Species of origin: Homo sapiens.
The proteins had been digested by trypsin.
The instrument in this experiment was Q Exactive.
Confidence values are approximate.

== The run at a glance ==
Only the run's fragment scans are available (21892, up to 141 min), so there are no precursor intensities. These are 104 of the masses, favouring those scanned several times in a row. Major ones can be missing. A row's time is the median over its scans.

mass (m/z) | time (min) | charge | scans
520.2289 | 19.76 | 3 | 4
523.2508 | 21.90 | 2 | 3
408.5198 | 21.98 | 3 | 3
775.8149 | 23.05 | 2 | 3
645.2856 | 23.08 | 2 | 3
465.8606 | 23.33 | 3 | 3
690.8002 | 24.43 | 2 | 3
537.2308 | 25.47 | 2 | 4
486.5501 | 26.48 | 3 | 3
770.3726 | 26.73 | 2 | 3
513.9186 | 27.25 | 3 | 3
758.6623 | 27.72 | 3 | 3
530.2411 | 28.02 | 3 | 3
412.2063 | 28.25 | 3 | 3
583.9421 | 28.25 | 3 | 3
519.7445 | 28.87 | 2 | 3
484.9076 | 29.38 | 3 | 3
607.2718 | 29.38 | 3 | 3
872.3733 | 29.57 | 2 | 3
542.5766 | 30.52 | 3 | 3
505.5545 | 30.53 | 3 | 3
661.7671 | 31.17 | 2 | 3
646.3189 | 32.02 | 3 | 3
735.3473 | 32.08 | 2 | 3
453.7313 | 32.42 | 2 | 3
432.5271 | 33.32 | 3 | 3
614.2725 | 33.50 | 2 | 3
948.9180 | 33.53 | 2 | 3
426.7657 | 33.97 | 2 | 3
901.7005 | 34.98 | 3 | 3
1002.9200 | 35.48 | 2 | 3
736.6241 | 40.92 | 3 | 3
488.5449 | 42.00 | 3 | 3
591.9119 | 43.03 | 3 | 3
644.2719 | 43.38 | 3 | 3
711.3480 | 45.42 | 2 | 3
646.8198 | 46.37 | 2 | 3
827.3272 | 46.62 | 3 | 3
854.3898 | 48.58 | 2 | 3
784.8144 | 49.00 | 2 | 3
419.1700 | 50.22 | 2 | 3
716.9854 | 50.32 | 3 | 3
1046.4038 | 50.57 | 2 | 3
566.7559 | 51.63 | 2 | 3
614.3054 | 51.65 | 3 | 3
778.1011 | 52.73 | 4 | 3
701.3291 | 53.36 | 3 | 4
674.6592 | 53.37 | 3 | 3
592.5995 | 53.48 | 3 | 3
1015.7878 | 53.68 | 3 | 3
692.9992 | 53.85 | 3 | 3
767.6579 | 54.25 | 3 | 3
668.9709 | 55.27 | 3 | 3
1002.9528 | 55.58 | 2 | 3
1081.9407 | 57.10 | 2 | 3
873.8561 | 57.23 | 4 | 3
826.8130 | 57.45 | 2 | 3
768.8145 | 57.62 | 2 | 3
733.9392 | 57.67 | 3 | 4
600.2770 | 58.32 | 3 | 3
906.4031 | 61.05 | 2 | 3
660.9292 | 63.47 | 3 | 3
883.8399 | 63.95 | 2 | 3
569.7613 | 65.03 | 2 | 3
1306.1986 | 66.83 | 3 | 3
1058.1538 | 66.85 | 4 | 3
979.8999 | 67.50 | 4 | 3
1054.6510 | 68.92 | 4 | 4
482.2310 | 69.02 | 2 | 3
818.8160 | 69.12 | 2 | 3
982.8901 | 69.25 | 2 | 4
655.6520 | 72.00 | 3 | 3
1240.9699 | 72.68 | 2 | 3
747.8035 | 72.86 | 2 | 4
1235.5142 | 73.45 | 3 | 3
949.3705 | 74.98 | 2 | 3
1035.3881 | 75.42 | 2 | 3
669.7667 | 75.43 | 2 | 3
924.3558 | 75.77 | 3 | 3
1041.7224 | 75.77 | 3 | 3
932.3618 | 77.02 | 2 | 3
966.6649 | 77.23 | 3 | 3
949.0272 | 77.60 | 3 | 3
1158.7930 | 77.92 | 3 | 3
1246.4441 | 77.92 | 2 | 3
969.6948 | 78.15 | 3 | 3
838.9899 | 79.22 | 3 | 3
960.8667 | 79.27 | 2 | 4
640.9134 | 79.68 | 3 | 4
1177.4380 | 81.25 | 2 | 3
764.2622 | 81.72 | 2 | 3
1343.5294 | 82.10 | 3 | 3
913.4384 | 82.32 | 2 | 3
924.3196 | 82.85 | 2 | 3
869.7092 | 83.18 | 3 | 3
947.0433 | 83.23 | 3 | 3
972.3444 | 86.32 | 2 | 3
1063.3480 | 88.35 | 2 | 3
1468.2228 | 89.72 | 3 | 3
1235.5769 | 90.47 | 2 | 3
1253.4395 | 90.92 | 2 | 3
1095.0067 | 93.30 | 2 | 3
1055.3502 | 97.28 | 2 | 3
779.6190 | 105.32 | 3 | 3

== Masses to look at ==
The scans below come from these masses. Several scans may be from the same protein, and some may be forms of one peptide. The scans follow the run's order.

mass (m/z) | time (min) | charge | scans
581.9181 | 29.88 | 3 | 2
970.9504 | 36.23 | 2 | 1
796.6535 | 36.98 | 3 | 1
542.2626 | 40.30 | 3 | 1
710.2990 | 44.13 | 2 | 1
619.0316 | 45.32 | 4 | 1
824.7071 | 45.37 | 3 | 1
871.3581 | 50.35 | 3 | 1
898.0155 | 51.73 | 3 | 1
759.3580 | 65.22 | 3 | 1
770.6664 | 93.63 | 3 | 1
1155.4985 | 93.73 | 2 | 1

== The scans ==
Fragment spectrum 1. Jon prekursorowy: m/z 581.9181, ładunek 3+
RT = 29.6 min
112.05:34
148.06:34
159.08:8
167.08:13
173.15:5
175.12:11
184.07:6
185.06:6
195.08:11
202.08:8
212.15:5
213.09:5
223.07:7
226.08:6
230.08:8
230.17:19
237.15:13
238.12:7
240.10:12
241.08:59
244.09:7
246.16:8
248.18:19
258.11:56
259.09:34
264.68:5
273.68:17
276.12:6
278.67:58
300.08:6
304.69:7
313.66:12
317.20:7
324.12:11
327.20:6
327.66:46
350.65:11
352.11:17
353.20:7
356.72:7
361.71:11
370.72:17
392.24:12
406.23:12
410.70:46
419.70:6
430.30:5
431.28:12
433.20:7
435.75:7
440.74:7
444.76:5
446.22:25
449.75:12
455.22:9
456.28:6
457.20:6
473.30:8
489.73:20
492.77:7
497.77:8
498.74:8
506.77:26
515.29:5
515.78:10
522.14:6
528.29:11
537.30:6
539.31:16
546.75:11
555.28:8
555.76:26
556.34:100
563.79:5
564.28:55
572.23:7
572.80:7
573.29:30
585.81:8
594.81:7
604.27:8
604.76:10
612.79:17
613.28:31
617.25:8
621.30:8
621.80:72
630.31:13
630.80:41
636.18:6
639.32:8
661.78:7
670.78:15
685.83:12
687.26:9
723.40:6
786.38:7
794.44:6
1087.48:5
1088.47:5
Possible sequences: {"(tmt)-SRT(ph)PSASNDDQQE": "99%"}
Fragment ions:
148.06 y1
159.08 int(SA)
184.07 int(SN-18)
202.08 int(SN)
230.08 int(ND)
230.17 tag ion
237.15 b2^2
244.09 int(DQ)
258.11 y2-18
259.09 y2-17
276.12 y2
278.67 b3-98^2
317.20 b1
327.20 b4-98^2
327.66 b3^2
370.72 b5-98^2
406.23 b6-98^2
410.70 b5-18^2
419.70 b5^2
446.22 b6-18^2
449.75 b7-98^2
455.22 b6^2
456.28 b2-17
457.20 int(PSASN)
473.30 b2
489.73 b7-18^2
498.74 b7^2
506.77 b8-98^2
546.75 b8-18^2
555.76 b8^2
556.34 b3-98
564.28 b9-98^2
572.23 int(PSASND)
604.27 b9-18^2
604.76 b9-17^2
613.28 b9^2
621.80 b10-98^2
661.78 b10-18^2
670.78 b10^2
685.83 b11-98^2

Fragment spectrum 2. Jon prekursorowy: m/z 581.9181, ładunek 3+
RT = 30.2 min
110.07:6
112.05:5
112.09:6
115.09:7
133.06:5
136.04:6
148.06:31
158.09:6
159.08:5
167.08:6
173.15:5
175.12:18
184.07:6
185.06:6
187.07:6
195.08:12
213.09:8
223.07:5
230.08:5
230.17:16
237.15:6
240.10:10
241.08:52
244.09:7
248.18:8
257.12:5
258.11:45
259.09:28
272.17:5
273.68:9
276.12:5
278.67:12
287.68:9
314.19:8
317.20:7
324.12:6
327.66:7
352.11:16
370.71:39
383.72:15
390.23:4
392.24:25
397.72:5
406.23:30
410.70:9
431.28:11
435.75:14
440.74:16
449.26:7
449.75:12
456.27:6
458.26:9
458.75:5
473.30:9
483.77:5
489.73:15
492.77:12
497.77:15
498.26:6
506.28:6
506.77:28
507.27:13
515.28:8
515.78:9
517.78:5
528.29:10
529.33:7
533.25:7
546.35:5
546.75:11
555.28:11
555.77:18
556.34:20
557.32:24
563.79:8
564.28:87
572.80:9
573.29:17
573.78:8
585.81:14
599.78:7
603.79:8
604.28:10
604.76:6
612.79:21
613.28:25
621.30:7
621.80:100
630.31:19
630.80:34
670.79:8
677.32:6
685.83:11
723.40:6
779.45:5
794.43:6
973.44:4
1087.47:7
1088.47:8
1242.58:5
Same precursor as scan 1. Recurring here: scan 1's b1, b2, b2^2, b3^2, b9^2, b10^2, y1 and y2.
Possible sequences: {"(tmt)-SRT(ph)PSASNDDQQE": "60%", "(tmt)-SRTPS(ph)ASNDDQQE": "35%"}
Same sequence; the site is what is uncertain.
Fragment ions under the best match:
112.09 immonium R-17
148.06 y1
159.08 int(SA)
230.08 int(ND)
230.17 tag ion
237.15 b2^2
244.09 int(DQ)
257.12 int(QQ)
258.11 y2-18
259.09 y2-17
276.12 y2
278.67 b3-98^2
317.20 b1
327.66 b3^2
370.71 b5-98^2
406.23 b6-98^2
410.70 b5-18^2
449.75 b7-98^2
456.27 b2-17
473.30 b2
489.73 b7-18^2
506.77 b8-98^2
546.75 b8-18^2
556.34 b3-98
564.28 b9-98^2
604.76 b9-17^2
613.28 b9^2
621.80 b10-98^2
670.79 b10^2
685.83 b11-98^2
1242.58 b10-98

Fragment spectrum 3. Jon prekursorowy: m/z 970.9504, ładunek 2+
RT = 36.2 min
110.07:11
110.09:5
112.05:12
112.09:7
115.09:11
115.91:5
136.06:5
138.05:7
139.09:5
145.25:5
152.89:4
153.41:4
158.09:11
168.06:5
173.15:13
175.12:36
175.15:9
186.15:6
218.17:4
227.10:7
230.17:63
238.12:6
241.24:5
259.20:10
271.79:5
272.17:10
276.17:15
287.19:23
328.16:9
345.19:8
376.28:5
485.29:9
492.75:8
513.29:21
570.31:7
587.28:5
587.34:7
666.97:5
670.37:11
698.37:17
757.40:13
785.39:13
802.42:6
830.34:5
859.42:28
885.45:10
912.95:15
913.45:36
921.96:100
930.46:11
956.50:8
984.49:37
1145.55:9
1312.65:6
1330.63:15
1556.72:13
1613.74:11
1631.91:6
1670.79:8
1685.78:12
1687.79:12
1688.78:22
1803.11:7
Possible sequences: {"(tmt)-GPEGQSQAPASTSAS(ph)TR": "65%", "(tmt)-GPEGQSQAPAS(ph)TSASTR": "15%", "(tmt)-GPEGQSQAPASTS(ph)ASTR": "5%", "(tmt)-GPEGQSQAPAST(ph)SASTR": "5%"}
Same sequence; the site is what is uncertain.
Fragment ions under the best match:
112.09 immonium R-17
158.09 y1-17
175.12 y1
227.10 int(PE)
230.17 tag ion
259.20 a1
276.17 y2
287.19 b1
345.19 y3-98
485.29 a3
513.29 b3
570.31 b4
670.37 a5
698.37 b5
757.40 a6
785.39 b6
859.42 y9-98
885.45 a7
913.45 b7
921.96 prec-98^2
930.46 y10-98
956.50 a8
984.49 b8
1145.55 y12-98
1330.63 y14-98
1556.72 y16-98

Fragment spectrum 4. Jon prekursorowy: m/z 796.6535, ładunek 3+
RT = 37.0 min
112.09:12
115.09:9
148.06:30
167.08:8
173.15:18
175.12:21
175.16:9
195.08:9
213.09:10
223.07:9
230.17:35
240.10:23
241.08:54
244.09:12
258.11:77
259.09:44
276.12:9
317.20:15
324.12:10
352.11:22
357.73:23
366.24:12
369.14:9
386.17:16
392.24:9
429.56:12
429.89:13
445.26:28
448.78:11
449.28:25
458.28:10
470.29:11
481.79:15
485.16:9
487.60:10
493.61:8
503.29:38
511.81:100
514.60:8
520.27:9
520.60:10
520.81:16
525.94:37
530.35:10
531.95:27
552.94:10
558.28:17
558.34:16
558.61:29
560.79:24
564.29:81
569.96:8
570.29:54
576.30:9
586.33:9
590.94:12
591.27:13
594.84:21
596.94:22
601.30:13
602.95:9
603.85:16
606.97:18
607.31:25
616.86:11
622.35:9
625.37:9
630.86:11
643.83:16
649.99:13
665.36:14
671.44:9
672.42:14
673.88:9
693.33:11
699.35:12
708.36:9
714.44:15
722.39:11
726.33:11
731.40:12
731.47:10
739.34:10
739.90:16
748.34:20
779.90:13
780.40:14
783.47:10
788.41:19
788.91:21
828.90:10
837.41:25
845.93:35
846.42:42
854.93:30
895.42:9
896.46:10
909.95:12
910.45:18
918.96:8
Possible sequences: {"(tmt)-SQIRS(ph)RT(ph)PS(ph)ASNDDQQE": "35%", "(tmt)-SQIRS(ph)RT(ph)PSAS(ph)NDDQQE": "30%", "(tmt)-SQIRS(ph)RTPS(ph)AS(ph)NDDQQE": "10%"}
Same sequence; the site is what is uncertain.
Fragment ions under the best match:
112.09 immonium R-17
148.06 y1
230.17 tag ion
258.11 y2-18
259.09 y2-17
276.12 y2
317.20 b1
357.73 b4^2
386.17 y3-18
392.24 b5-98^2
445.26 b2
470.29 b6-98^2
530.35 a3
558.34 b3
560.79 b7-98^2
714.44 b4
783.47 b5-98

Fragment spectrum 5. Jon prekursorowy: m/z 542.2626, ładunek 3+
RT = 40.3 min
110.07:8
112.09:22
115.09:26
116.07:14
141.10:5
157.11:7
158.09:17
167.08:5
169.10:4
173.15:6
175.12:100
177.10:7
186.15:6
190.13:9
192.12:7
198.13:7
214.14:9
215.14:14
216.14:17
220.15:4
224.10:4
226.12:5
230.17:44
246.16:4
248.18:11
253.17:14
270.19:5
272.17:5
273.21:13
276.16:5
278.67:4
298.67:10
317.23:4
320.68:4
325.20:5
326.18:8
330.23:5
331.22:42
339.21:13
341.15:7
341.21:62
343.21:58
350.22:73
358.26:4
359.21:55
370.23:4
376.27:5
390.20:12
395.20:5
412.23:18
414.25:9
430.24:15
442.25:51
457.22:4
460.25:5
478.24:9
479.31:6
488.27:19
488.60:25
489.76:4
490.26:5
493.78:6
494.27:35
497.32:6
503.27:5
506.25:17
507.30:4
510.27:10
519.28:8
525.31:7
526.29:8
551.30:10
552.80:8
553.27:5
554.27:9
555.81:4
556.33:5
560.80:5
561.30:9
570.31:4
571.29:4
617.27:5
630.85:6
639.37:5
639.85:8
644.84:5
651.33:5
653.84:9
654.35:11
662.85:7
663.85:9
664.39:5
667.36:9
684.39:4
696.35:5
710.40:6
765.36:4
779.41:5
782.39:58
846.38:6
Possible sequences: {"(tmt)-EM(ox)PQDLRS(ph)PAR": "99%"}
Fragment ions:
112.09 immonium R-17
157.11 y1-18
158.09 y1-17
175.12 y1
230.17 tag ion
246.16 y2
325.20 y3-18
326.18 y3-17
331.22 a1
341.15 int(PQD)
341.21 y6-98^2
343.21 y3
359.21 b1
390.20 y6^2
412.23 y4-98
442.25 b2-64
506.25 b2
667.36 b4-64
782.39 b5-64
846.38 b5

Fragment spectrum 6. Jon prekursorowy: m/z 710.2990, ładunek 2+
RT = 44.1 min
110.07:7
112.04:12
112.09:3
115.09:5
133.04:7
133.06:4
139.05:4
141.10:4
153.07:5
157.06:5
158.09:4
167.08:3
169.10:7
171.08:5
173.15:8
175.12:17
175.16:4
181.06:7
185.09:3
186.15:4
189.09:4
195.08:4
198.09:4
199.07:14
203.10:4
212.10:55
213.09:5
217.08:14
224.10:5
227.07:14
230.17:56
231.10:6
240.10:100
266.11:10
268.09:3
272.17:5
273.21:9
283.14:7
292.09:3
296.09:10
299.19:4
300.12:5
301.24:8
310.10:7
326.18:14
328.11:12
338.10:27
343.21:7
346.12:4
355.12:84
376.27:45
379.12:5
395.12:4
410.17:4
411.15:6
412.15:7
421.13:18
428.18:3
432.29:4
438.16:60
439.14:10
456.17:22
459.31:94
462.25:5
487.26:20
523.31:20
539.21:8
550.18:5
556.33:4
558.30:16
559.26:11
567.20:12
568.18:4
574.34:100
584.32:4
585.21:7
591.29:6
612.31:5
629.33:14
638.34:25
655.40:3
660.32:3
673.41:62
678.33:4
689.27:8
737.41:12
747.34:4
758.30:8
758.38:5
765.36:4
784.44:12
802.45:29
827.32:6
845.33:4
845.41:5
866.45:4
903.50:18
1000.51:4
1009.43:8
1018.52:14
Possible sequences: {"(ac)-S(ph)QDTEVDM(ox)K(tmt)": "95%"}
Fragment ions:
230.17 tag ion
240.10 b2-98
328.11 int(DTE-18)
346.12 int(DTE)
355.12 b3-98
376.27 y1
456.17 b4-98
459.31 y2-64
523.31 y2
574.34 y3-64
585.21 b5-98
638.34 y3
673.41 y4-64
737.41 y4
802.45 y5-64
866.45 y5
903.50 y6-64
1018.52 y7-64

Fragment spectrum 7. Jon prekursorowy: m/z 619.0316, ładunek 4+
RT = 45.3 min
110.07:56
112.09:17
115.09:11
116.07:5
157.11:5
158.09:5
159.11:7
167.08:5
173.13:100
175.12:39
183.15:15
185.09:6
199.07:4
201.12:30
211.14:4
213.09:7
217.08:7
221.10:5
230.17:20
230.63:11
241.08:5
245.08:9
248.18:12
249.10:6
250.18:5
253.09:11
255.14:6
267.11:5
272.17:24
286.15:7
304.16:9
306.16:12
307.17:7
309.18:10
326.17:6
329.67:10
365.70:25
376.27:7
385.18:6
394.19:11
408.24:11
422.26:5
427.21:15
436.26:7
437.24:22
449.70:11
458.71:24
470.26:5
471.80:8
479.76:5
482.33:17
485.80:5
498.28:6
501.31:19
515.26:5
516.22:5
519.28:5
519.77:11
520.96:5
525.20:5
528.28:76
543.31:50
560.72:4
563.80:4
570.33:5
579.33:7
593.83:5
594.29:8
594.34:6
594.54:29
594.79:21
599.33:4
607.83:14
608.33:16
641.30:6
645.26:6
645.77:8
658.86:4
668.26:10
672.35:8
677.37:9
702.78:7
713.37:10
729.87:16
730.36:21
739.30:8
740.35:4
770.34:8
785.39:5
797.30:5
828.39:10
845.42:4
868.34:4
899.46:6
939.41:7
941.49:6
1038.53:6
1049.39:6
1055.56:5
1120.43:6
Possible sequences: {"(tmt)-LRPSTSVDEEDEES(ph)ERER selected as M+1": "99%"}
Fragment ions:
112.09 immonium R-17
157.11 y1-18
158.09 y1-17
175.12 y1
230.17 tag ion
230.63 y3^2
250.18 b2^2
286.15 y2-18
304.16 y2
329.67 y5-98^2
394.19 y6-98^2
436.26 b6^2
458.71 y7-98^2
482.33 b2-17
485.80 b7^2
516.22 y8-98^2
543.31 b8^2
594.29 prec-98^4
594.54 prec-98^4 iso1
594.79 prec-98^4 iso2
607.83 b9^2
608.33 b9^2 iso1
645.26 y10-98^2
645.77 y10-98^2 iso1
672.35 b10^2
702.78 y11-98^2
729.87 b11^2
730.36 b11^2 iso1
785.39 b12-18^2

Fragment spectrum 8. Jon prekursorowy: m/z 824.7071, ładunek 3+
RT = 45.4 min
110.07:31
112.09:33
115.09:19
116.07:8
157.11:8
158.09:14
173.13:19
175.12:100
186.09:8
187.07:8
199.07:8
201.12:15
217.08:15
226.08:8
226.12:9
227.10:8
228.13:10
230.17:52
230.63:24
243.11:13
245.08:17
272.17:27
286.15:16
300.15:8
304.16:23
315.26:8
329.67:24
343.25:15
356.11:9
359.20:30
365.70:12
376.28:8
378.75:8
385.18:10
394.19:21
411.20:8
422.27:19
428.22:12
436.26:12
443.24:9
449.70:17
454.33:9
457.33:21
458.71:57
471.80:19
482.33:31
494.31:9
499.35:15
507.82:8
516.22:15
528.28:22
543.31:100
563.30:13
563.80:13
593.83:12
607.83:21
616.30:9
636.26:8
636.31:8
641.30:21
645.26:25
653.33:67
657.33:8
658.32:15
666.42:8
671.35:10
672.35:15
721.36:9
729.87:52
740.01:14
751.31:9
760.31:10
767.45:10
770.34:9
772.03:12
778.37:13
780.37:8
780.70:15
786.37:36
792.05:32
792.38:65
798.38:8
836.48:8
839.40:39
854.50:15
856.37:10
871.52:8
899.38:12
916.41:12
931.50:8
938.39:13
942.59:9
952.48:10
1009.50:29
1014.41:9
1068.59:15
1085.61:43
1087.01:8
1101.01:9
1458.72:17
Possible sequences: {"(tmt)-LRPSTSVDEEDEES(ph)ERER": "99%"}
Fragment ions:
112.09 immonium R-17
157.11 y1-18
158.09 y1-17
175.12 y1
217.08 int(DE-28)
230.17 tag ion
230.63 y3^2
245.08 int(DE)
286.15 y2-18
304.16 y2
315.26 a1
329.67 y5-98^2
343.25 b1
394.19 y6-98^2
436.26 b6^2
443.24 y3-17
458.71 y7-98^2
482.33 b2-17
499.35 b2
516.22 y8-98^2
543.31 b8^2
607.83 b9^2
645.26 y10-98^2
658.32 y5-98
666.42 b4-17
672.35 b10^2
729.87 b11^2
792.05 prec-98^3
792.38 prec-98^3 iso1
854.50 b6-17
871.52 b6
916.41 y7-98
938.39 y16-98^2
1068.59 b8-17
1085.61 b8
1458.72 b11

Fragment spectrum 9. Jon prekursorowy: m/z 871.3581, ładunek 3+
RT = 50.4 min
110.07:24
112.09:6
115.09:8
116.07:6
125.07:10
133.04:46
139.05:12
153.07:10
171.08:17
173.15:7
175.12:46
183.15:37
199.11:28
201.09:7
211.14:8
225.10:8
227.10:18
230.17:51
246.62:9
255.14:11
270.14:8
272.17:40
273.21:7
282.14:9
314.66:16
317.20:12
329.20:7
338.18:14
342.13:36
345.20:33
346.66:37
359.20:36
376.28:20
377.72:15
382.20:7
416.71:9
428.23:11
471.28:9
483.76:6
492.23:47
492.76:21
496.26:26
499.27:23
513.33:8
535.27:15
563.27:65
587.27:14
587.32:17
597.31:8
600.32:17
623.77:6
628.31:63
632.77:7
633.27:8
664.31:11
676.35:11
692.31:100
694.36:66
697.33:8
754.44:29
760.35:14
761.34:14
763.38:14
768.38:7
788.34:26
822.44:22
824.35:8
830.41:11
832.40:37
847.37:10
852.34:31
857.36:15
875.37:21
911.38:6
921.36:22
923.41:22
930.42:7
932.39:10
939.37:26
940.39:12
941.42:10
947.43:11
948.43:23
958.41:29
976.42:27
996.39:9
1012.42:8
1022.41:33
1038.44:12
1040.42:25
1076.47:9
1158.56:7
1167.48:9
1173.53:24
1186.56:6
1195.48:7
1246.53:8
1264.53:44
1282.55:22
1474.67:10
Possible sequences: {"(tmt)-DM(ox)AEC(cam)STPLPEDC(cam)S(ph)PTHSPR": "99%"}
Fragment ions:
110.07 immonium H
112.09 immonium R-17
133.04 immonium C(cam)
175.12 y1
183.15 int(PL-28)
199.11 int(TP)
201.09 int(AE)
211.14 int(PL)
225.10 int(HS)
227.10 int(PE)
230.17 tag ion
255.14 y2-17
272.17 y2
317.20 a1
342.13 int(PED)
345.20 b1
359.20 y3
382.20 y7-98^2
428.23 b2-64
492.23 b2
496.26 y4
499.27 b3-64
535.27 a3
563.27 b3
597.31 y5
628.31 b4-64
632.77 y11-98^2
633.27 y11-98^2 iso1
664.31 a4
676.35 y6-18
692.31 b4
694.36 y6
763.38 y7-98
788.34 b5-64
824.35 a5
852.34 b5
875.37 b6-64
911.38 a6
921.36 b6-18
923.41 y8-98
939.37 b6
976.42 y17-98^2
1012.42 a7
1022.41 b7-18
1038.44 y9-98
1040.42 b7
1167.48 y10-98
1186.56 b9-64
1264.53 y11-98
1474.67 y13-98

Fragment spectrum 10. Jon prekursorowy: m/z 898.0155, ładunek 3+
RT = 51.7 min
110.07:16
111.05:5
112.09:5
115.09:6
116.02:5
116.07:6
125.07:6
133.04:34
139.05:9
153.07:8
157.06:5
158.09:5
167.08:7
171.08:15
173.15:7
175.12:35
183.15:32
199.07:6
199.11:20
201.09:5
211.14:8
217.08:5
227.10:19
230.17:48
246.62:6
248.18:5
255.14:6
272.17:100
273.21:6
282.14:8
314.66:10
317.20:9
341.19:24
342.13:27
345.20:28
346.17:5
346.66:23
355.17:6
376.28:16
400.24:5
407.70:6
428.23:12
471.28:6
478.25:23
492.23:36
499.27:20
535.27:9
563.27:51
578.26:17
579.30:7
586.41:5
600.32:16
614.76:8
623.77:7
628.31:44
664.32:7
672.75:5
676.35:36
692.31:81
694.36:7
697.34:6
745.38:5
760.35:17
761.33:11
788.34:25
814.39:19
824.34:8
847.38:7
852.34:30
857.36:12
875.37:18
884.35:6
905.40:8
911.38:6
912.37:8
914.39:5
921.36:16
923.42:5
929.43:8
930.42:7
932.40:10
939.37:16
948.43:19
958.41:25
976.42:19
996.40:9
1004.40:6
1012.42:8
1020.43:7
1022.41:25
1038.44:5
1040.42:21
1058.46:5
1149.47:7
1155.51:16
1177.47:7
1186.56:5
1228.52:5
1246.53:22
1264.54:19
Possible sequences: {"(tmt)-DM(ox)AEC(cam)STPLPEDC(cam)S(ph)PTHS(ph)PR": "50%", "(tmt)-DM(ox)AEC(cam)ST(ph)PLPEDC(cam)SPTHS(ph)PR": "45%"}
Same sequence; the site is what is uncertain.
Fragment ions under the best match:
110.07 immonium H
112.09 immonium R-17
133.04 immonium C(cam)
158.09 y1-17
175.12 y1
230.17 tag ion
255.14 y2-17
272.17 y2
317.20 a1
341.19 y3-98
342.13 int(PED)
345.20 b1
428.23 b2-64
478.25 y4-98
492.23 b2
499.27 b3-64
535.27 a3
563.27 b3
579.30 y5-98
628.31 b4-64
664.32 a4
672.75 y11-98^2
676.35 y6-98
692.31 b4
788.34 b5-64
824.34 a5
852.34 b5
875.37 b6-64
911.38 a6
921.36 b6-18
939.37 b6
976.42 b7-64
1012.42 a7
1022.41 b7-18
1040.42 b7
1186.56 b9-64

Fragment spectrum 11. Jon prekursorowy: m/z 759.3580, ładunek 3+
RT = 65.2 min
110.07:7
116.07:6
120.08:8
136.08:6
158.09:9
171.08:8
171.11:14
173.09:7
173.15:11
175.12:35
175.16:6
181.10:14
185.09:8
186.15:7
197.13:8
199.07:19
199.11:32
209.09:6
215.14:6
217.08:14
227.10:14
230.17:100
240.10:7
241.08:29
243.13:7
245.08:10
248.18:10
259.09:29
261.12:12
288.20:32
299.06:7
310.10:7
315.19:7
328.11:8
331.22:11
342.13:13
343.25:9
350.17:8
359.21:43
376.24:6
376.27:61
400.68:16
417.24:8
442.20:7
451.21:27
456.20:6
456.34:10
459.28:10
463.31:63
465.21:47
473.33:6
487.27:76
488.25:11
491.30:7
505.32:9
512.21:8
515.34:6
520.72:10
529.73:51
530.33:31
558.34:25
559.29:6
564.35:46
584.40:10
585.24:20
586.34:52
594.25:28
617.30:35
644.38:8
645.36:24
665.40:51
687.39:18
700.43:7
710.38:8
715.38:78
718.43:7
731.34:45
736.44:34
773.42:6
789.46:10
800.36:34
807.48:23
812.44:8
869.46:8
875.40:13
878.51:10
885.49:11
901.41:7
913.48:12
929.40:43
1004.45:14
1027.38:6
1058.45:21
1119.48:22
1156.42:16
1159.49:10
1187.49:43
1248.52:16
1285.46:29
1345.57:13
Possible sequences: {"(tmt)-EEENS(ph)EEELAAATTSK(tmt)": "99%"}
Fragment ions:
230.17 tag ion
331.22 a1
359.21 b1
376.27 y1
463.31 y2
488.25 b2
564.35 y3
617.30 b3
665.40 y4
718.43 y5-18
731.34 b4
736.44 y5
789.46 y6-18
800.36 b5-98
807.48 y6
878.51 y7
929.40 b6-98
1027.38 b6
1058.45 b7-98
1156.42 b7
1187.49 b8-98
1285.46 b8

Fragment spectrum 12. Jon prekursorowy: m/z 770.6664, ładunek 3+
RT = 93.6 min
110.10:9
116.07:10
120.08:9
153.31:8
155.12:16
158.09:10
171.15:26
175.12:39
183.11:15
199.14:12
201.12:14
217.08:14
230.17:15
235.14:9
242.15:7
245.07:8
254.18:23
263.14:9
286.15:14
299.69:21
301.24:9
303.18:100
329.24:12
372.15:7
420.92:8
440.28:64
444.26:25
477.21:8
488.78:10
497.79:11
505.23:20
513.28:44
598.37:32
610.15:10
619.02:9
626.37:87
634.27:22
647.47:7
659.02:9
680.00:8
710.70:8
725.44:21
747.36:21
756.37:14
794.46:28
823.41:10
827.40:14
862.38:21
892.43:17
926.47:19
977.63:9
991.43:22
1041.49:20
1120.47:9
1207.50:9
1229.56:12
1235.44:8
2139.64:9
Possible sequences: {"(tmt)-VDS(ph)LVS(ph)LSEEDLESDQR": "90%"}
Fragment ions:
158.09 y1-17
175.12 y1
183.11 int(LS-18)
201.12 int(LS)
217.08 int(SE)
230.17 tag ion
245.07 int(ED)
286.15 y2-17
301.24 a1
303.18 y2
329.24 b1
444.26 b2
505.23 y4
513.28 b3-98
626.37 b4-98
634.27 y5
725.44 b5-98
747.36 y6
823.41 b5
862.38 y7
892.43 b6-98
991.43 y8
1120.47 y9
1207.50 y10

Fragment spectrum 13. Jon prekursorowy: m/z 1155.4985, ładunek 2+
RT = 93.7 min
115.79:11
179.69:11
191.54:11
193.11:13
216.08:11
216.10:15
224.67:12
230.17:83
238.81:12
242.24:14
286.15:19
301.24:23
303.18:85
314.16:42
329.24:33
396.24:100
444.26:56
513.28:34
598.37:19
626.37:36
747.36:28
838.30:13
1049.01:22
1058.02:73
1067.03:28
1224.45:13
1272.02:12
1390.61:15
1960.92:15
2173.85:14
Possible sequences: {"(tmt)-VDS(ph)LVS(ph)LSEEDLESDQR": "45%", "(tmt)-VDS(ph)LVSLS(ph)EEDLESDQR": "40%"}
Same sequence; the site is what is uncertain.
Fragment ions under the best match:
230.17 tag ion
286.15 y2-17
301.24 a1
303.18 y2
329.24 b1
444.26 b2
513.28 b3-98
626.37 b4-98
747.36 y6

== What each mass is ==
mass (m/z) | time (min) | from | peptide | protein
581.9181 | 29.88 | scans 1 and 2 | (tmt)-SRT(ph)PSASNDDQQE | SGTA
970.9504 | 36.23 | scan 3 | (tmt)-GPEGQSQAPASTSAS(ph)TR (site uncertain) | AKAP13
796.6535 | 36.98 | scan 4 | (tmt)-SQIRS(ph)RT(ph)PS(ph)ASNDDQQE (only a guess) | SGTA, if the peptide is right
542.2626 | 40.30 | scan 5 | (tmt)-EM(ox)PQDLRS(ph)PAR | SGTA
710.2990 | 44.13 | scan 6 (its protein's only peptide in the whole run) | (ac)-S(ph)QDTEVDM(ox)K(tmt) | SLC3A2 (rests on one peptide)
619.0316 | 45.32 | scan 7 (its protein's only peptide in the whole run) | (tmt)-LRPSTSVDEEDEES(ph)ERER selected as M+1 | SETD1B (rests on one peptide)
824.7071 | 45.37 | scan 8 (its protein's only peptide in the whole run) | (tmt)-LRPSTSVDEEDEES(ph)ERER | SETD1B (rests on one peptide)
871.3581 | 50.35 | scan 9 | (tmt)-DM(ox)AEC(cam)STPLPEDC(cam)S(ph)PTHSPR | AKAP13
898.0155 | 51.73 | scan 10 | (tmt)-DM(ox)AEC(cam)STPLPEDC(cam)S(ph)PTHS(ph)PR (site uncertain) | AKAP13
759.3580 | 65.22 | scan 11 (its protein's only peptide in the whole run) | (tmt)-EEENS(ph)EEELAAATTSK(tmt) | MYBL2 (rests on one peptide)
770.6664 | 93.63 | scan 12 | (tmt)-VDS(ph)LVS(ph)LSEEDLESDQR | AKAP13
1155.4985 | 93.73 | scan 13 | (tmt)-VDS(ph)LVS(ph)LSEEDLESDQR (site uncertain) | AKAP13

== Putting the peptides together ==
- Scans 1, 2 and 5: 2 peptides of Small glutamine-rich tetratricopeptide repeat-containing protein alpha (SGTA, O43765). These scans cover residues 70-80 and 301-313 of its 313 residues. Scan 4 may belong here too.
- Scans 3, 9, 10, 12 and 13: 3 peptides of A-kinase anchor protein 13 (AKAP13, Q12802). These scans cover residues 1640-1656, 2385-2404 and 2756-2772 of its 2813 residues.